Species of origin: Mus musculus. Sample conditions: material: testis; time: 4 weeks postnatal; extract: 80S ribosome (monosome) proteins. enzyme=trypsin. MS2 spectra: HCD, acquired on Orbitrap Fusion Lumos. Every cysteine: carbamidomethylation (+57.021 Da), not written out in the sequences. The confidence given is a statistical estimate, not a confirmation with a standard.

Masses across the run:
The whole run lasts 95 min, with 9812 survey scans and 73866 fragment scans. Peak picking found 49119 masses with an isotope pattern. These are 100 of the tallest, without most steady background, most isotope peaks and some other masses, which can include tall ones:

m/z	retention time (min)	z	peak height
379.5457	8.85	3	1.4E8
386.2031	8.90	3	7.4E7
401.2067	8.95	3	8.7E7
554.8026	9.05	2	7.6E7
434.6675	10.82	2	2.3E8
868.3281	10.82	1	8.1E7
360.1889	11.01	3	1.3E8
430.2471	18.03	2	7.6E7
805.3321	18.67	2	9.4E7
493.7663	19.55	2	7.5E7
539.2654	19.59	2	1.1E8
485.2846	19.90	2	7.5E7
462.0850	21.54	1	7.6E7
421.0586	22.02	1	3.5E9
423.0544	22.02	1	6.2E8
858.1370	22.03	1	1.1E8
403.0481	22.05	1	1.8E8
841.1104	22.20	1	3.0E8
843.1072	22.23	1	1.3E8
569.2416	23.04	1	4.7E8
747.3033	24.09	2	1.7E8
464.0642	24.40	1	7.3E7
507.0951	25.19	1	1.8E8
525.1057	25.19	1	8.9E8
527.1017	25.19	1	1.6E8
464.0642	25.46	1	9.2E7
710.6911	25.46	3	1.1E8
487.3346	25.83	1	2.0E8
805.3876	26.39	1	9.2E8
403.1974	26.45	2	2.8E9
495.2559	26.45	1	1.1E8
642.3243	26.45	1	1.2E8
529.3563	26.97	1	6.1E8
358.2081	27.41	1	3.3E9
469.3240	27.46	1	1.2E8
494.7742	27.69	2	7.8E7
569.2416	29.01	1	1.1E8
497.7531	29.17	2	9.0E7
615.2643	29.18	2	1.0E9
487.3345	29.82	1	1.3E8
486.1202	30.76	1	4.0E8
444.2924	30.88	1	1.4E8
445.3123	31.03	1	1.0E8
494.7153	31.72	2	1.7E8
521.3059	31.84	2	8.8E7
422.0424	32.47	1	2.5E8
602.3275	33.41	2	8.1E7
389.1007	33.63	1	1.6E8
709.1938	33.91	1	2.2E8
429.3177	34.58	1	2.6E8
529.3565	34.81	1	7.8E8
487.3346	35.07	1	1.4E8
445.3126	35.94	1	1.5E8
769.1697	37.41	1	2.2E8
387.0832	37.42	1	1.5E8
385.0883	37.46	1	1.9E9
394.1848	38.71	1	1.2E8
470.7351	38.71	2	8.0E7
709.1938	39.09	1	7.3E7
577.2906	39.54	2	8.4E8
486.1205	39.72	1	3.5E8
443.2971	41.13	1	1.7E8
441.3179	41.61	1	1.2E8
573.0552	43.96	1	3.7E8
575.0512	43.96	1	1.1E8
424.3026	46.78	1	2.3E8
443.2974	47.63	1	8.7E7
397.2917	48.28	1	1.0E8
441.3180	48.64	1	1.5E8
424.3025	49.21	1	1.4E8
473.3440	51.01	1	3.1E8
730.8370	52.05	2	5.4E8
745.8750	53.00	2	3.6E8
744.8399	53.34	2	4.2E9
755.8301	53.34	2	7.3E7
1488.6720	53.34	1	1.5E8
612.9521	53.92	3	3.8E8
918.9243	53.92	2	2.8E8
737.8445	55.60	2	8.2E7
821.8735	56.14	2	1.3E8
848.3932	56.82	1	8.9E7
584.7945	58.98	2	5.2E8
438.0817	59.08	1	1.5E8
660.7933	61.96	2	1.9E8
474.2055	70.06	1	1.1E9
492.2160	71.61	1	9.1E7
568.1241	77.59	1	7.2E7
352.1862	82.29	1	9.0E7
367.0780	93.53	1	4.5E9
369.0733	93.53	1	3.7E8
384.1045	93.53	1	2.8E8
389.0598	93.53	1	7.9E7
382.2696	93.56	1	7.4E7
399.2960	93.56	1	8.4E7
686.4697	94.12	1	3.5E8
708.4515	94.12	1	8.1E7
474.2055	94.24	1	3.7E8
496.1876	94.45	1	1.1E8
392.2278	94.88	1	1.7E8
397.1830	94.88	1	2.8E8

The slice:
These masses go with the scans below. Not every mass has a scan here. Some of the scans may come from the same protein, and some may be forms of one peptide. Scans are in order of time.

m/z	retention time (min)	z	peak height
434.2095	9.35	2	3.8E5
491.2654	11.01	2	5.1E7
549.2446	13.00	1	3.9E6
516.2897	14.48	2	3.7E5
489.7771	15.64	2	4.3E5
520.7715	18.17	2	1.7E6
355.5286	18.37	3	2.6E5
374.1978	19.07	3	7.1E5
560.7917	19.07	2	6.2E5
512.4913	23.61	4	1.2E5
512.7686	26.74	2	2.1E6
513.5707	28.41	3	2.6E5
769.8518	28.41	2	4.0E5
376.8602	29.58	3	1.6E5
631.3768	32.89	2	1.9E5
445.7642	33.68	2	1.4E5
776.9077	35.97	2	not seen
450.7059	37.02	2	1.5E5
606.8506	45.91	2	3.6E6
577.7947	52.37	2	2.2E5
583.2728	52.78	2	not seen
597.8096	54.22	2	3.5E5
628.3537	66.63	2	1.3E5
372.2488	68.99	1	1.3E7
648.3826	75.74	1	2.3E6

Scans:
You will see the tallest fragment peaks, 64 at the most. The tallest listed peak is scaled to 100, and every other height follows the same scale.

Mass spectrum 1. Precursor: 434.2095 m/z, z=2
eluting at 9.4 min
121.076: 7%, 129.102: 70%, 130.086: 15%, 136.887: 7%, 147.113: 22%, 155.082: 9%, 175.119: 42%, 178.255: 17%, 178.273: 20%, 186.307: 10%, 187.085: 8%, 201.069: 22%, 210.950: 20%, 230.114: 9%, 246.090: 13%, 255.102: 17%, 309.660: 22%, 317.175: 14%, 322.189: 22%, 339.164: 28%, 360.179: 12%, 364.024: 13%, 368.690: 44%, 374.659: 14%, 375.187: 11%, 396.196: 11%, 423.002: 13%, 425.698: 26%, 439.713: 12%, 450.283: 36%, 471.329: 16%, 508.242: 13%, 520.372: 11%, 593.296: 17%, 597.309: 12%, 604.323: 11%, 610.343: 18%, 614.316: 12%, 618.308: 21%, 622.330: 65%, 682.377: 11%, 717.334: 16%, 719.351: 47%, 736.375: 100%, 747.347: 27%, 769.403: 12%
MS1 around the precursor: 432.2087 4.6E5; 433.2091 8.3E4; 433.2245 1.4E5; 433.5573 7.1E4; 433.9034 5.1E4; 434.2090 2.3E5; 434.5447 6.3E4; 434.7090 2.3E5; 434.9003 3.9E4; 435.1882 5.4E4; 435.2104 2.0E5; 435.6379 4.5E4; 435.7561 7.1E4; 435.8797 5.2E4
Peak identities: 175.119 = y1 | 322.189 = y2 | 450.283 = y3 | 622.330 = y5 | 736.375 = y6 | 368.690 = y6²⁺ | 246.090 = b2 | 604.323 = y5-H2O | 719.351 = y6-NH3 | 360.179 = y6-NH3²⁺ | 425.698 = prec-NH3²⁺
Interpretation: MNGDKFR 98%

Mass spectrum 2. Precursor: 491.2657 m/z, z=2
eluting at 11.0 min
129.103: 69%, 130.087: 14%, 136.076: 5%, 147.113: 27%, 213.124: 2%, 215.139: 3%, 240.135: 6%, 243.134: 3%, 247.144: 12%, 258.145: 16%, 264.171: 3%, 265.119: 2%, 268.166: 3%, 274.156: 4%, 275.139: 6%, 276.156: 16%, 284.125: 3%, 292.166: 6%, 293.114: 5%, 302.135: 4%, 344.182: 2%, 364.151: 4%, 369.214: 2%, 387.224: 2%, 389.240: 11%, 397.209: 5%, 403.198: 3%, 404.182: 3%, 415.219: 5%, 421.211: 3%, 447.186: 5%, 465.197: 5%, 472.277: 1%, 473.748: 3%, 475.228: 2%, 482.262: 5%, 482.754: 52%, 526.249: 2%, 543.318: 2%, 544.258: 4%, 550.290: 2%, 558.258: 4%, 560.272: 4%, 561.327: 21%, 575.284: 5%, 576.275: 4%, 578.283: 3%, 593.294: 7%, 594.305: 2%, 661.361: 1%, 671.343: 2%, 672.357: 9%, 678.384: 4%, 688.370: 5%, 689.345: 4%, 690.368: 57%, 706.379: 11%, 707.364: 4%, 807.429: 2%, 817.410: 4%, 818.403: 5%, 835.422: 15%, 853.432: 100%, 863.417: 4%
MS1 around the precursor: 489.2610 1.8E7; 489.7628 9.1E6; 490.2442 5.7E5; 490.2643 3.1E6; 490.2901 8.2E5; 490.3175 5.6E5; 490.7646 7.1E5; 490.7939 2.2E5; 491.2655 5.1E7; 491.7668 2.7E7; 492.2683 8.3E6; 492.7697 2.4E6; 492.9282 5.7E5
Peak identities: 147.113 = y1 | 276.156 = y2 | 389.240 = y3 | 561.327 = y5 | 690.368 = y6 | 853.432 = y7 | 292.166 = b2 | 421.211 = b3 | 593.294 = b5 | 706.379 = b6 | 835.422 = b7 | 129.103 = y1-H2O | 130.087 = y1-NH3 | 258.145 = y2-H2O | 472.277 = y4-H2O | 543.318 = y5-H2O | 672.357 = y6-H2O | 274.156 = b2-H2O | 275.139 = b2-NH3 | 403.198 = b3-H2O | 404.182 = b3-NH3 | 575.284 = b5-H2O | 688.370 = b6-H2O | 817.410 = b7-H2O | 818.403 = b7-NH3 | 264.171 = a2 | 678.384 = a6 | 807.429 = a7 | 482.262 = prec-H2O²⁺ | 482.754 = prec-NH3²⁺ | 215.139 = internal-TL | 243.134 = internal-LE | 265.119 = internal-YE-CO | 284.125 = internal-EAT-H2O | 293.114 = internal-YE | 302.135 = internal-EAT | 344.182 = internal-TLE | 364.151 = internal-YEA | 415.219 = internal-EATL | 465.197 = internal-YEAT | 136.076 = immonium Y
Interpretation: KYEATLEK 99%

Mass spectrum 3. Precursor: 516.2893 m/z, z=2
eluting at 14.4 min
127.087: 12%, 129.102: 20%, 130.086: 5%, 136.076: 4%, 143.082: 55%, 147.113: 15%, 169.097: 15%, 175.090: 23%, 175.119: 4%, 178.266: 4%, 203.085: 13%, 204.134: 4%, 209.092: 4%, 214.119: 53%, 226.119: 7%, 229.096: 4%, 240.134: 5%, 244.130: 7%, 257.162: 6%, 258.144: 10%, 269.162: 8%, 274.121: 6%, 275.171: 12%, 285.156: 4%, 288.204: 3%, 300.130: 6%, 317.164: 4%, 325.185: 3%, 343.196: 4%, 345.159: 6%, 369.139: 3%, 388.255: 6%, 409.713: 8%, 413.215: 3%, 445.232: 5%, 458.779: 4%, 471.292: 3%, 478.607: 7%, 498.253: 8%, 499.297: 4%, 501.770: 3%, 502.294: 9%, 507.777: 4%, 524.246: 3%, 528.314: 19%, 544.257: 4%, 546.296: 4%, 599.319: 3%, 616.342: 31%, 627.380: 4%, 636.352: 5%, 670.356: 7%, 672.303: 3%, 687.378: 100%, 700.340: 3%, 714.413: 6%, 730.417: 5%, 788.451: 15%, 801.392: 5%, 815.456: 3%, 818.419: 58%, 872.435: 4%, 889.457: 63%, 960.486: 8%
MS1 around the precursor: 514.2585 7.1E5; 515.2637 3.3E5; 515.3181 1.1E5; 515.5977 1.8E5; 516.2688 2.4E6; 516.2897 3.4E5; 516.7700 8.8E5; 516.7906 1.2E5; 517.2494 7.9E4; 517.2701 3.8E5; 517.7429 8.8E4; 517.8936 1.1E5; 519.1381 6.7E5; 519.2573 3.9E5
Peak identities: 147.113 = y1 | 204.134 = y2 | 788.451 = y8 | 458.779 = y9²⁺ | 244.130 = b2 | 343.196 = b3 | 258.144 = b5²⁺ | 129.102 = y1-H2O | 130.086 = y1-NH3 | 226.119 = b2-H2O | 325.185 = b3-H2O | 498.253 = b5-NH3 | 507.777 = prec-NH3²⁺
Interpretation: DKVATLAEGK 75%

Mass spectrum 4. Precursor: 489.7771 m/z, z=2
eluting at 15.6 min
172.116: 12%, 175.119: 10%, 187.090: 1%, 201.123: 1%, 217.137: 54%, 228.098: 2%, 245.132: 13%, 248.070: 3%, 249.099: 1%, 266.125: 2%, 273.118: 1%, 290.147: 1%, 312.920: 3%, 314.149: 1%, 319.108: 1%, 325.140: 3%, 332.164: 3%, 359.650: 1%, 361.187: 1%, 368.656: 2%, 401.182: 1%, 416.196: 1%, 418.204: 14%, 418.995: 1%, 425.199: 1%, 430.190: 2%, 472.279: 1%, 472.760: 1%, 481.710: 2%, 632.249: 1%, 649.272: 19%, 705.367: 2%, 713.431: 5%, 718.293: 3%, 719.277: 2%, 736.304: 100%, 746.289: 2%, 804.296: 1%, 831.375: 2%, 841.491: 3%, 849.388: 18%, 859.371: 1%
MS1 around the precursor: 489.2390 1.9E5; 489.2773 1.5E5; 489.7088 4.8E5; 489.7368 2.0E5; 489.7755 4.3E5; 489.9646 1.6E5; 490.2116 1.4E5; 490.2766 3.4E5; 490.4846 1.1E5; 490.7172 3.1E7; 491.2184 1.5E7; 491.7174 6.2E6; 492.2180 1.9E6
Peak identities: 175.119 = y1 | 713.431 = y6 | 841.491 = y7 | 266.125 = b2 | 249.099 = b2-NH3
Interpretation: HQTVQLPR 90%

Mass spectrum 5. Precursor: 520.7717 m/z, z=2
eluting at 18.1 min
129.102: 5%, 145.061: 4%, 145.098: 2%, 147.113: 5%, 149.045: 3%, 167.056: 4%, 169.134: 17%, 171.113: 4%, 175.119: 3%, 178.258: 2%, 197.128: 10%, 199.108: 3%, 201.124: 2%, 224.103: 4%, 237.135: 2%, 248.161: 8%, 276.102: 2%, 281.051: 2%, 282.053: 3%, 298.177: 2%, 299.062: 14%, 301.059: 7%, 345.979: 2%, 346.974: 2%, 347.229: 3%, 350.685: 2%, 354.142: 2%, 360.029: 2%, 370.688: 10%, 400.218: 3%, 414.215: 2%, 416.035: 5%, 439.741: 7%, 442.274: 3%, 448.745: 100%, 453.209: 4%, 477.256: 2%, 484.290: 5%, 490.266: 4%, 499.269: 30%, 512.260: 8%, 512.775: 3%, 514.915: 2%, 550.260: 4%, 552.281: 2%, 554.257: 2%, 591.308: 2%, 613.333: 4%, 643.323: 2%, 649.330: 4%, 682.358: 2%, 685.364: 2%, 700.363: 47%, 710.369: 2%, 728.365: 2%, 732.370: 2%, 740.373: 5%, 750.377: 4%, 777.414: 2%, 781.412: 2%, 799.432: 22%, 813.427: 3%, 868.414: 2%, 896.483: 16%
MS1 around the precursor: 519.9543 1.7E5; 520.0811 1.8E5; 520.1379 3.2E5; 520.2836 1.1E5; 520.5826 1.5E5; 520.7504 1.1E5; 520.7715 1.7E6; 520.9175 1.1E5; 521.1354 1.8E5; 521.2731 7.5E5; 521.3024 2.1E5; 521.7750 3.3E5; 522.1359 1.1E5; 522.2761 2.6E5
Peak identities: 147.113 = y1 | 248.161 = y2 | 347.229 = y3 | 484.290 = y4 | 613.333 = y5 | 700.363 = y6 | 350.685 = y6²⁺ | 799.432 = y7 | 400.218 = y7²⁺ | 896.483 = y8 | 448.745 = y8²⁺ | 145.061 = b1 | 129.102 = y1-H2O | 682.358 = y6-H2O | 439.741 = y8-H2O²⁺ | 224.103 = b2-H2O | 512.260 = prec-NH3²⁺ | 169.134 = internal-PV-CO | 197.128 = internal-PV | 201.124 = internal-VT | 237.135 = internal-HV | 354.142 = internal-SEH | 453.209 = internal-VSEH | 550.260 = internal-PVSEH | 649.330 = internal-PVSEHV
Interpretation: [Carbamyl]-TPVSEHVTK 90%

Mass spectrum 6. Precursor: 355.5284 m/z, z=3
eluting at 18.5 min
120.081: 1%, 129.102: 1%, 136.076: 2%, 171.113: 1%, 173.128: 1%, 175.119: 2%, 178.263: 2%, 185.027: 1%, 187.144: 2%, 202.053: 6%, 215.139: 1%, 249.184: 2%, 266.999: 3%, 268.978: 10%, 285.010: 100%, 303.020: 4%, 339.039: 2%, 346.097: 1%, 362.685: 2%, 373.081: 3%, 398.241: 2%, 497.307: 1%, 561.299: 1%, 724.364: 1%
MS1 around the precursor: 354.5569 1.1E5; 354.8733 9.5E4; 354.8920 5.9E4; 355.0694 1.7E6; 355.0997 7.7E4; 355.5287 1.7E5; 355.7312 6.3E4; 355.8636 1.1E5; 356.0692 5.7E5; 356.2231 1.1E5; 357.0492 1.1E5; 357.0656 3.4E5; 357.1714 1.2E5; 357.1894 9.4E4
Peak identities: 175.119 = y1 | 561.299 = y4 | 724.364 = y5 | 362.685 = y5²⁺ | 136.076 = immonium Y
Interpretation: NLLYEKER 65%

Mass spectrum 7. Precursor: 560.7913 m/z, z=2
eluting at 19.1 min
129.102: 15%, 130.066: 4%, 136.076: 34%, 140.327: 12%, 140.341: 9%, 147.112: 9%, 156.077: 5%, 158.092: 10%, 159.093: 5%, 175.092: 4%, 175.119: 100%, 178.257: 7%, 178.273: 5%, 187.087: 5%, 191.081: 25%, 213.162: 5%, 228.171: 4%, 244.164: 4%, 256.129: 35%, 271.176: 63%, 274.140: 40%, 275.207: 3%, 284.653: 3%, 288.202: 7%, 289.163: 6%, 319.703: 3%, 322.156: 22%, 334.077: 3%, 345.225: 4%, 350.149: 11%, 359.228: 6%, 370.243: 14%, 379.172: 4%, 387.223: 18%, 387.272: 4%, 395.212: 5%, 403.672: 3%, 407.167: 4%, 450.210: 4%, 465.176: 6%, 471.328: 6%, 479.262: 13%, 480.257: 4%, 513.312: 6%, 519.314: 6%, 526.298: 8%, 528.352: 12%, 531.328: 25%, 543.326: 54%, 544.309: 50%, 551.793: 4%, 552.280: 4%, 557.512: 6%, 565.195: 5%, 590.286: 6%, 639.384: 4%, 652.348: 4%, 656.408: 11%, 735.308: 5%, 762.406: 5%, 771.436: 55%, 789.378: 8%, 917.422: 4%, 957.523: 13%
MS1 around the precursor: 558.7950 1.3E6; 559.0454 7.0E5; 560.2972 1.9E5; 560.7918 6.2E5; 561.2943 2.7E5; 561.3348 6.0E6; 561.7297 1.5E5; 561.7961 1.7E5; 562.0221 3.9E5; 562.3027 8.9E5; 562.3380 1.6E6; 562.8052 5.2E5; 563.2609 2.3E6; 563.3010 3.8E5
Peak identities: 147.112 = y1 | 275.207 = y2 | 471.328 = y4 | 528.352 = y5 | 656.408 = y6 | 771.436 = y7 | 957.523 = y8 | 479.262 = y8²⁺ | 350.149 = b2 | 465.176 = b3 | 129.102 = y1-H2O | 639.384 = y6-NH3 | 322.156 = a2 | 552.280 = prec-NH3²⁺ | 136.076 = immonium Y | 159.093 = immonium W
Interpretation: YWDQGPVKK 99%

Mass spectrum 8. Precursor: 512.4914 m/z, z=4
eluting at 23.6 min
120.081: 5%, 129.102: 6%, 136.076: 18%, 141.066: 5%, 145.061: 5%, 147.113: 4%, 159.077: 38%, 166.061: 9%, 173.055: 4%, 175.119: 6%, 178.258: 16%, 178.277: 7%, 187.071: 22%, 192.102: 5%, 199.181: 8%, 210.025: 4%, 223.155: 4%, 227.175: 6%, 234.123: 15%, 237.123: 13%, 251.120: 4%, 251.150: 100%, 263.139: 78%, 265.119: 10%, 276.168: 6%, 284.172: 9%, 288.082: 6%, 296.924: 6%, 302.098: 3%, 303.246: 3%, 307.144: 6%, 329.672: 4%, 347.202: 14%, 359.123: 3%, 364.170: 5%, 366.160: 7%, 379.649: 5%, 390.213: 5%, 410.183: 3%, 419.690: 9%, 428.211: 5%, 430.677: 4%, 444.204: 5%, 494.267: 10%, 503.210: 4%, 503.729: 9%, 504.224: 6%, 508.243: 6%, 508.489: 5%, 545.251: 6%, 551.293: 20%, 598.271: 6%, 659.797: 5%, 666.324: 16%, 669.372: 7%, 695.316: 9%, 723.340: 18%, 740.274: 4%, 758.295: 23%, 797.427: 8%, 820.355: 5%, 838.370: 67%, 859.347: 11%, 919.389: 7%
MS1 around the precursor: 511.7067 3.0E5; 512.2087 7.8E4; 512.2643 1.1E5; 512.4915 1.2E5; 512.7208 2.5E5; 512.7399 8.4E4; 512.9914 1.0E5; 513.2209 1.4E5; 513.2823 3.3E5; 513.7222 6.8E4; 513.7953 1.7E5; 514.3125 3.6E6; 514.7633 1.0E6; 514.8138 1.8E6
Peak identities: 147.113 = y1 | 307.144 = y2 | 444.204 = y3 | 545.251 = y4 | 329.672 = y5²⁺ | 659.797 = b13²⁺ | 695.316 = b14²⁺ | 129.102 = y1-H2O | 428.211 = y8-H2O²⁺ | 192.102 = b4-NH3²⁺ | 120.081 = immonium F
Interpretation: KGDVASAHTCFSGALTHCK 80%

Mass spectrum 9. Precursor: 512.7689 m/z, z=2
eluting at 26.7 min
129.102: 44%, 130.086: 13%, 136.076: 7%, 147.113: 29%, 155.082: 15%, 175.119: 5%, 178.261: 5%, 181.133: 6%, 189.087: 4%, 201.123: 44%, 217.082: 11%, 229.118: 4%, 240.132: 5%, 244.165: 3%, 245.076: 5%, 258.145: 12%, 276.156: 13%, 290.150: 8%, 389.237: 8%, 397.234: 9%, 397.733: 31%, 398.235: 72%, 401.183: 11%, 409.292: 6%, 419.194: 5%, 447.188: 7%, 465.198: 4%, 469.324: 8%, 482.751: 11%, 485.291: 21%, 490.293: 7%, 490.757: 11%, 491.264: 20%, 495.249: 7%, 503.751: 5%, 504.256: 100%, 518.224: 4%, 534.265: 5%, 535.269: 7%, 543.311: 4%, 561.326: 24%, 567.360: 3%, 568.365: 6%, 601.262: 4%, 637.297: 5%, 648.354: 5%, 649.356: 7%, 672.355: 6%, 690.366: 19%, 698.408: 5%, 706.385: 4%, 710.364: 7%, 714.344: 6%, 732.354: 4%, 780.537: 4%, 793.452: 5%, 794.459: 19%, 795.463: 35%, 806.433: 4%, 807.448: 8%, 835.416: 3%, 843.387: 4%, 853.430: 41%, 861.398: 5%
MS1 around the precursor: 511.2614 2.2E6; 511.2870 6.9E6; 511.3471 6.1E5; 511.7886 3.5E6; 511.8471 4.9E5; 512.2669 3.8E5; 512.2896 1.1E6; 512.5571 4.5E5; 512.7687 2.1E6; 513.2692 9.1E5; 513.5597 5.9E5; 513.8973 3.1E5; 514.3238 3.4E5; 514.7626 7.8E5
Compared with scan 2, the neutral mass is about 43.01 Da heavier. Recurring here: that scan's y1, y2, y3, y5, y6 and y7.
Peak identities: 147.113 = y1 | 276.156 = y2 | 389.237 = y3 | 490.293 = y4 | 561.326 = y5 | 690.366 = y6 | 853.430 = y7 | 129.102 = y1-H2O | 130.086 = y1-NH3 | 258.145 = y2-H2O | 543.311 = y5-H2O | 672.355 = y6-H2O | 835.416 = y7-H2O | 447.188 = b3-NH3 | 518.224 = b4-NH3 | 732.354 = b6-NH3 | 861.398 = b7-NH3 | 504.256 = prec-NH3²⁺ | 465.198 = internal-YEAT | 136.076 = immonium Y
Interpretation: [Carbamyl]-KYEATLEK 85% or K[Carbamyl]YEATLEK 5%
The fragments leave the site open.

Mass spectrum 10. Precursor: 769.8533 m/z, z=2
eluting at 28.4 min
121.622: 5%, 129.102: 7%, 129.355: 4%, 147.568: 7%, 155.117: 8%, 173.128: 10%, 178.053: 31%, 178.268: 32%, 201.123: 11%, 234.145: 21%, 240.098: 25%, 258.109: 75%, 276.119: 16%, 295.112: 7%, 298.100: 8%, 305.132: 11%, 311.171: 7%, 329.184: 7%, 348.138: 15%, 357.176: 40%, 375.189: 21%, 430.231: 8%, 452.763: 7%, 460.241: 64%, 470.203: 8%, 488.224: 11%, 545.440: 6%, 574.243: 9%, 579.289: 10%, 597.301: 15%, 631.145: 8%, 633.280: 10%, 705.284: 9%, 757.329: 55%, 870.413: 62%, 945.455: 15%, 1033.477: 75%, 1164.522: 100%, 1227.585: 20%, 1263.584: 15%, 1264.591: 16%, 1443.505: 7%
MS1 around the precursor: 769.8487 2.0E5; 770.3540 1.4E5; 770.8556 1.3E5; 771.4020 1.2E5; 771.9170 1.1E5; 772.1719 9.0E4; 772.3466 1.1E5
Peak identities: 234.145 = y2 | 460.241 = y4 | 597.301 = y5 | 757.329 = y6 | 870.413 = y7 | 1033.477 = y8 | 1164.522 = y9 | 1263.584 = y10 | 276.119 = b3 | 375.189 = b4 | 129.102 = y1-H2O | 579.289 = y5-H2O | 258.109 = b3-H2O | 357.176 = b4-H2O | 173.128 = internal-TV-CO | 201.123 = internal-TV | 295.112 = internal-MY | 574.243 = internal-YICH | 1264.591 = y10 isotope
Interpretation: SSTVMYICHPESK 99%

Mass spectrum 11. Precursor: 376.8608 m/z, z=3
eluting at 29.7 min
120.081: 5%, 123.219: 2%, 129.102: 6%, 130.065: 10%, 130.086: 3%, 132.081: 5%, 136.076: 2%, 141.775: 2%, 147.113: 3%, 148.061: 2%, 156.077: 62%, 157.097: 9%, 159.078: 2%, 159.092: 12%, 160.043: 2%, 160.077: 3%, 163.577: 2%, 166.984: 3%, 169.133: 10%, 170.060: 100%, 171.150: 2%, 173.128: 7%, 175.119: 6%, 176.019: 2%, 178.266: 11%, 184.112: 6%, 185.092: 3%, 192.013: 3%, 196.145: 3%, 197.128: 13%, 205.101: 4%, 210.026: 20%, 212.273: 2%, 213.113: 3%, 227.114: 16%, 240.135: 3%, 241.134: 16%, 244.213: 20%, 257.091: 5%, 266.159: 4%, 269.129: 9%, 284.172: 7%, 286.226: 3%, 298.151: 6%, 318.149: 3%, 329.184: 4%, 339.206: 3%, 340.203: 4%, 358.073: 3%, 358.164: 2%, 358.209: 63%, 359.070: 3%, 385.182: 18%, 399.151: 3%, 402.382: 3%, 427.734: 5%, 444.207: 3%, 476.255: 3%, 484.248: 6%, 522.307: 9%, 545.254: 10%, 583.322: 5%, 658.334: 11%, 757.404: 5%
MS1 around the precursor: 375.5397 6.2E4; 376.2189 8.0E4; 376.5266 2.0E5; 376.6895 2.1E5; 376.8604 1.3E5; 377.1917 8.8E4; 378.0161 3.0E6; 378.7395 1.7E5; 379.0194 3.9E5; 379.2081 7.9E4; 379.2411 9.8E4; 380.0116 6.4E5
Peak identities: 147.113 = y1 | 284.172 = y2 | 444.207 = y3 | 545.254 = y4 | 658.334 = y5 | 757.404 = y6 | 427.734 = y7²⁺ | 583.322 = b5 | 129.102 = y1-H2O | 130.086 = y1-NH3 | 159.092 = immonium W
Interpretation: WSPVLTCHK isolated at M+1 90%

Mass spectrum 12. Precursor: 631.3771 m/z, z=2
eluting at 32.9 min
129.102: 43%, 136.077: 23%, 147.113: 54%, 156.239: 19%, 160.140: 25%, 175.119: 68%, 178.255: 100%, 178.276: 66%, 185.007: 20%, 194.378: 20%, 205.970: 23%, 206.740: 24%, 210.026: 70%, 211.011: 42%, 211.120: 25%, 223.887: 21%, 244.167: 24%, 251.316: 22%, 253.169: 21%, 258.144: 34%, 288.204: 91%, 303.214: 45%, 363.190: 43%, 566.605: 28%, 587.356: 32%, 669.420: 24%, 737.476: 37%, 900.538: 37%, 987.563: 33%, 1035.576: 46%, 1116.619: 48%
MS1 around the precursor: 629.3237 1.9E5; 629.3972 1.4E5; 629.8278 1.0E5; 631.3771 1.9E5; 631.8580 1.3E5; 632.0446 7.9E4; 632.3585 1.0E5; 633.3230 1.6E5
Peak identities: no assignments
Interpretation: not identified

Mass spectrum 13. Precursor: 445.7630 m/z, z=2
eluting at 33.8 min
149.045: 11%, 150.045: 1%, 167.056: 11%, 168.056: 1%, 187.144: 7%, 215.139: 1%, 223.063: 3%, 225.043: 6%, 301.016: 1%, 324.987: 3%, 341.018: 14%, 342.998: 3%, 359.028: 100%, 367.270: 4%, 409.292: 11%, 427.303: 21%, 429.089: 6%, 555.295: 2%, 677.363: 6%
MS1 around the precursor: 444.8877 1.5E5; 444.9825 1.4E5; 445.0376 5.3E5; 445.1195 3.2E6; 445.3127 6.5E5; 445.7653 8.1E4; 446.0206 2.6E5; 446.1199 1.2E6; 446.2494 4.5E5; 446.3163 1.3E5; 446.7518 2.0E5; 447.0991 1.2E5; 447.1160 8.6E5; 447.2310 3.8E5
Peak identities: 215.139 = b2 | 187.144 = a2
Interpretation: LTSLLESK 60%

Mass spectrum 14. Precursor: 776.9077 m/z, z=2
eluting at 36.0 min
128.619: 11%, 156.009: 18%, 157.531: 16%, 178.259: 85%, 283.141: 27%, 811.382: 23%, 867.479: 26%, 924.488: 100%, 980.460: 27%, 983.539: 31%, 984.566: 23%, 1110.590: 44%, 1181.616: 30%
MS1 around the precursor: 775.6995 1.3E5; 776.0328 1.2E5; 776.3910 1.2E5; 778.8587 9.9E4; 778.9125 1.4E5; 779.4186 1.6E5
Peak identities: 867.479 = y8 | 924.488 = y9 | 1110.590 = y11 | 1181.616 = y12 | 283.141 = b4-H2O
Interpretation: AGATAASVGPEAPGQLR 90%

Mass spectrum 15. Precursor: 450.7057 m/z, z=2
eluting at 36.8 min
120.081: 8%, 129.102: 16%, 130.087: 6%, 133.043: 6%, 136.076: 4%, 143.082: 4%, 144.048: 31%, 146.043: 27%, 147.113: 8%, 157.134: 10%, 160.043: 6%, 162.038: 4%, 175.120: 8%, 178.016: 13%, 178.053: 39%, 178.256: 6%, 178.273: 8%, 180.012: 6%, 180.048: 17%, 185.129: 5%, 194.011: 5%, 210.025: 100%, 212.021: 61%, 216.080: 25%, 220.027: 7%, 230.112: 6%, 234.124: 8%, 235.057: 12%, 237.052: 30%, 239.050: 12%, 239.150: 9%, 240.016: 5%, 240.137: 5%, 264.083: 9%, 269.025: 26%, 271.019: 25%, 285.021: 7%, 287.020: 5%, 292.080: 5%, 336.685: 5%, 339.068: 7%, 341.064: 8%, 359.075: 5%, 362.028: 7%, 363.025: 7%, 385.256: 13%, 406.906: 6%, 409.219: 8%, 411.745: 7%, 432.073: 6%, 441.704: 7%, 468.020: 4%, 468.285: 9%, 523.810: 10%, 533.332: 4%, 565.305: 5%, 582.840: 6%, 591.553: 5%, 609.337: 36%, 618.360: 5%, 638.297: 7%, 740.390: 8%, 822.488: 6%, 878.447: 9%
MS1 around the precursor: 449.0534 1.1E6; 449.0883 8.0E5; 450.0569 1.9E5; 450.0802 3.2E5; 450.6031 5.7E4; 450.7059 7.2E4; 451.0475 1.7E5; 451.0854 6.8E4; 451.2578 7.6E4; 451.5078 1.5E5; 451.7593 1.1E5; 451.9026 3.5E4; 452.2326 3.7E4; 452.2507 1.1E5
Peak identities: 175.120 = y1 | 409.219 = y3 | 609.337 = y5 | 292.080 = b2 | 133.043 = a1 | 264.083 = a2 | 441.704 = prec-H2O²⁺ | 120.081 = immonium F
Interpretation: CMTVSFR 90%

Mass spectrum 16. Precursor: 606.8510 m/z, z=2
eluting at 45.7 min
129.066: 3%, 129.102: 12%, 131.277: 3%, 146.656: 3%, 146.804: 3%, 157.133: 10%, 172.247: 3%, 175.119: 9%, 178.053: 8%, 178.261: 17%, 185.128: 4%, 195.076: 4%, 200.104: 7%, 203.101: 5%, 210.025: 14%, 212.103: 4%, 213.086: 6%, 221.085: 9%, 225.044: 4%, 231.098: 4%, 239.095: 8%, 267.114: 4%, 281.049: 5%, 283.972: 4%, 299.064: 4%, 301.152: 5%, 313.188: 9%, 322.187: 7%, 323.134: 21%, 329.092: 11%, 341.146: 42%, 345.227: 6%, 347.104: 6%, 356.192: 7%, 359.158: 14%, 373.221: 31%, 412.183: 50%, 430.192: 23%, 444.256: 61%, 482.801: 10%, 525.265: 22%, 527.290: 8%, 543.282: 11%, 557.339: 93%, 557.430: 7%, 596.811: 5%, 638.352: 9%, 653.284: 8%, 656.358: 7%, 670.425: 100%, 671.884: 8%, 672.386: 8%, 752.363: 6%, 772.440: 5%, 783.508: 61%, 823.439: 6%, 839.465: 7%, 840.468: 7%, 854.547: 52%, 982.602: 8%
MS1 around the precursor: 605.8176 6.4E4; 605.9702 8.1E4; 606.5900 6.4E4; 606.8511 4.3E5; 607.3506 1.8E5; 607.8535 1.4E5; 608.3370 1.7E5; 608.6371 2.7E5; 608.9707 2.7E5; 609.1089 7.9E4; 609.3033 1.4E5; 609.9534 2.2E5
Peak identities: 175.119 = y1 | 373.221 = y3 | 444.256 = y4 | 557.339 = y5 | 670.425 = y6 | 783.508 = y7 | 854.547 = y8 | 982.602 = y9 | 231.098 = b2 | 359.158 = b3 | 430.192 = b4 | 543.282 = b5 | 656.358 = b6 | 356.192 = y3-NH3 | 482.801 = y9-H2O²⁺ | 213.086 = b2-H2O | 341.146 = b3-H2O | 412.183 = b4-H2O | 525.265 = b5-H2O | 638.352 = b6-H2O | 203.101 = a2 | 157.133 = internal-AL-CO | 185.128 = internal-AL | 200.104 = internal-QA | 301.152 = internal-TQA | 313.188 = internal-QAL
Interpretation: ETQALILAPTR 99%

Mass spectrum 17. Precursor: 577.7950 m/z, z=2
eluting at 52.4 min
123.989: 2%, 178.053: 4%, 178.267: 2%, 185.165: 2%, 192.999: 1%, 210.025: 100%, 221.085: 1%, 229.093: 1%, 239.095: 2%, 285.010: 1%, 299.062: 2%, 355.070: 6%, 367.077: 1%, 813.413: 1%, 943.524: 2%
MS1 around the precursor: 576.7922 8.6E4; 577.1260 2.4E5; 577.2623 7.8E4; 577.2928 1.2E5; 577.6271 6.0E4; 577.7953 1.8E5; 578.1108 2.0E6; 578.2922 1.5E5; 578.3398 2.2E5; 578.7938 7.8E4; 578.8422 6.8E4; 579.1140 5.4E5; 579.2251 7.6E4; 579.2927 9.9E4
Peak identities: 813.413 = y6 | 229.093 = b2
Interpretation: NNLEFIYNK 90%

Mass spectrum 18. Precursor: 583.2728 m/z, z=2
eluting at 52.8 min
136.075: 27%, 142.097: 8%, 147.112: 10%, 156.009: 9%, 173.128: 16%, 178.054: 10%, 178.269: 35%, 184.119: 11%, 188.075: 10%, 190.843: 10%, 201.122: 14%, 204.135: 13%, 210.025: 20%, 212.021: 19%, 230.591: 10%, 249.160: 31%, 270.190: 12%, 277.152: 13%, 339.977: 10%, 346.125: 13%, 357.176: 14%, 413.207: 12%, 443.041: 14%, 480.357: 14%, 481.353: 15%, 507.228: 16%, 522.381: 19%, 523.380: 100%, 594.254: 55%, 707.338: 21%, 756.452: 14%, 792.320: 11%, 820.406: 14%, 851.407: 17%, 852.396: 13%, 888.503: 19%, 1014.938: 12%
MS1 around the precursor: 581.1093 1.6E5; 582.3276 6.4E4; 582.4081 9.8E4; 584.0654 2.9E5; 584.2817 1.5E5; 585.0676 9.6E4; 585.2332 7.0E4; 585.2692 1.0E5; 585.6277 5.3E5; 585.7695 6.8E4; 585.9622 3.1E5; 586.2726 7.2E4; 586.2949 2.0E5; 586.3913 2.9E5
Peak identities: 147.112 = y1 | 204.135 = y2 | 507.228 = y5 | 594.254 = y6 | 707.338 = y7 | 346.125 = b3
Interpretation: ETDLLSGMDGK 99%

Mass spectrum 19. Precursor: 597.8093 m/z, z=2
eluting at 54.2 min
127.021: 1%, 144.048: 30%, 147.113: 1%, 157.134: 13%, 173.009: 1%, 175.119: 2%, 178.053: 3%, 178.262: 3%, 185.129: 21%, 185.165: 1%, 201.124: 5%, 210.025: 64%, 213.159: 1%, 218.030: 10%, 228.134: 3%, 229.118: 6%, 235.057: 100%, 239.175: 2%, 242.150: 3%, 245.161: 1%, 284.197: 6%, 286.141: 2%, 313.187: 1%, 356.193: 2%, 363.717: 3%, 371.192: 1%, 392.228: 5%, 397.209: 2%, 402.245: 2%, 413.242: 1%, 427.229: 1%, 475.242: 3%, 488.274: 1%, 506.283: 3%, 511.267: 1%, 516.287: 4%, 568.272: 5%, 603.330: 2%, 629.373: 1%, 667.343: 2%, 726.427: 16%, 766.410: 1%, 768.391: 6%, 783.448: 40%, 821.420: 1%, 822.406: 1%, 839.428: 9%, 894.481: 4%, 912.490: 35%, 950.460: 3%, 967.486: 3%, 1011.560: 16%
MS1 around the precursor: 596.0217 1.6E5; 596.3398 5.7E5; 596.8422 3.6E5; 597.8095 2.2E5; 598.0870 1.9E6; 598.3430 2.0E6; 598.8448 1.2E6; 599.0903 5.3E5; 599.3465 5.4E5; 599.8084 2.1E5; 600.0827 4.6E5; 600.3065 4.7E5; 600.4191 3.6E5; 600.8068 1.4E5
Peak identities: 147.113 = y1 | 397.209 = y3 | 568.272 = y5 | 667.343 = y6 | 768.391 = y7 | 839.428 = y8 | 967.486 = y9 | 228.134 = b2 | 356.193 = b3 | 427.229 = b4 | 821.420 = y8-H2O | 822.406 = y8-NH3 | 950.460 = y9-NH3 | 475.242 = y9-H2O²⁺
Interpretation: [Carbamyl]-ALQATVGNSYK 40%

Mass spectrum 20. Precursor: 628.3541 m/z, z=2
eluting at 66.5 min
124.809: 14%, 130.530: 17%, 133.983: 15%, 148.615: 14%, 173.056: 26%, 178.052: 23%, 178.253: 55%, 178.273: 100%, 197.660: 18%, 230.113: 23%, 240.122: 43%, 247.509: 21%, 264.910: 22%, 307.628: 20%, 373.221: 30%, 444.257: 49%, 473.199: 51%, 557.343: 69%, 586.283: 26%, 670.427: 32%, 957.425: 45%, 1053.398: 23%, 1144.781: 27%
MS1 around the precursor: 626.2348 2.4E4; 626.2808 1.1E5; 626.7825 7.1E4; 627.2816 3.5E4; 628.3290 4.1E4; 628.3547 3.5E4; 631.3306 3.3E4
Relative to scan 16, this peptide measures about 43.01 Da heavier. Recurring here: that scan's y3, y4, y5 and y6. Shifted by that mass: scan 16's b4 to 473.199, b5 to 586.283.
Peak identities: 373.221 = y3 | 444.257 = y4 | 557.343 = y5 | 670.427 = y6 | 173.056 = b1 | 473.199 = b4 | 586.283 = b5
Interpretation: [Carbamyl]-ETQALILAPTR 90%

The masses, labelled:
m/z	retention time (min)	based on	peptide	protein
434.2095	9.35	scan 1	MNGDKFR	Tusc3 (or a close relative)
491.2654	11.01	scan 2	KYEATLEK	Alb
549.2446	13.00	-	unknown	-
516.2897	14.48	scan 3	DKVATLAEGK (uncertain)	Arfgap1, if the peptide is right
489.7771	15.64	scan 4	HQTVQLPR	Ptbp2
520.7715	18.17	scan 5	[Carbamyl]-TPVSEHVTK	Alb
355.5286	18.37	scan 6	NLLYEKER (uncertain)	Erlec1, if the peptide is right
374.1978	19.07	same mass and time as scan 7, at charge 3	YWDQGPVKK	Pdilt
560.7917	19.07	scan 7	YWDQGPVKK	Pdilt
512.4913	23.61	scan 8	KGDVASAHTCFSGALTHCK (uncertain)	Ttc5, if the peptide is right
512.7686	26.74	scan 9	[Carbamyl]-KYEATLEK (site uncertain)	Alb
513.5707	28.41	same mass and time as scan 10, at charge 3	SSTVMYICHPESK	Erlec1
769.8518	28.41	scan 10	SSTVMYICHPESK	Erlec1
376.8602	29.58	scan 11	WSPVLTCHK isolated at M+1	Gml2
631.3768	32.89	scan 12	unknown	-
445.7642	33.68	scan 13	LTSLLESK (uncertain)	Ttc5, if the peptide is right
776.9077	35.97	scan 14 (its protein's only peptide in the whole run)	AGATAASVGPEAPGQLR	Znrf4 (rests on one peptide)
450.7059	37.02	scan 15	CMTVSFR	Gml2
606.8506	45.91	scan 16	ETQALILAPTR	Eif4a3
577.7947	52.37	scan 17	NNLEFIYNK	Tusc3
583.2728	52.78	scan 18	ETDLLSGMDGK	Abca1
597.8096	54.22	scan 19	[Carbamyl]-ALQATVGNSYK (only a guess)	Lamp1, if the peptide is right
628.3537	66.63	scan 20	[Carbamyl]-ETQALILAPTR	Eif4a3
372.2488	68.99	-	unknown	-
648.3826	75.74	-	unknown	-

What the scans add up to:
- Scans 1 and 17: 2 peptides of Dolichyl-diphosphooligosaccharide--protein glycosyltransferase subunit TUSC3 (Tusc3, Q8BTV1). These scans cover residues 68-74 and 220-228 of its 347 residues. 1 of the peptides could also come from a close relative.
- Scans 2, 5 and 9: 2 peptides of Albumin (Alb, P07724). These scans cover residues 376-383 and 491-499 of its 608 residues.
- Scans 11 and 15: 2 peptides of Glycosylphosphatidylinositol anchored molecule like 2 (Gml2, G5E8L7). These scans cover residues 43-51 and 73-79 of its 176 residues.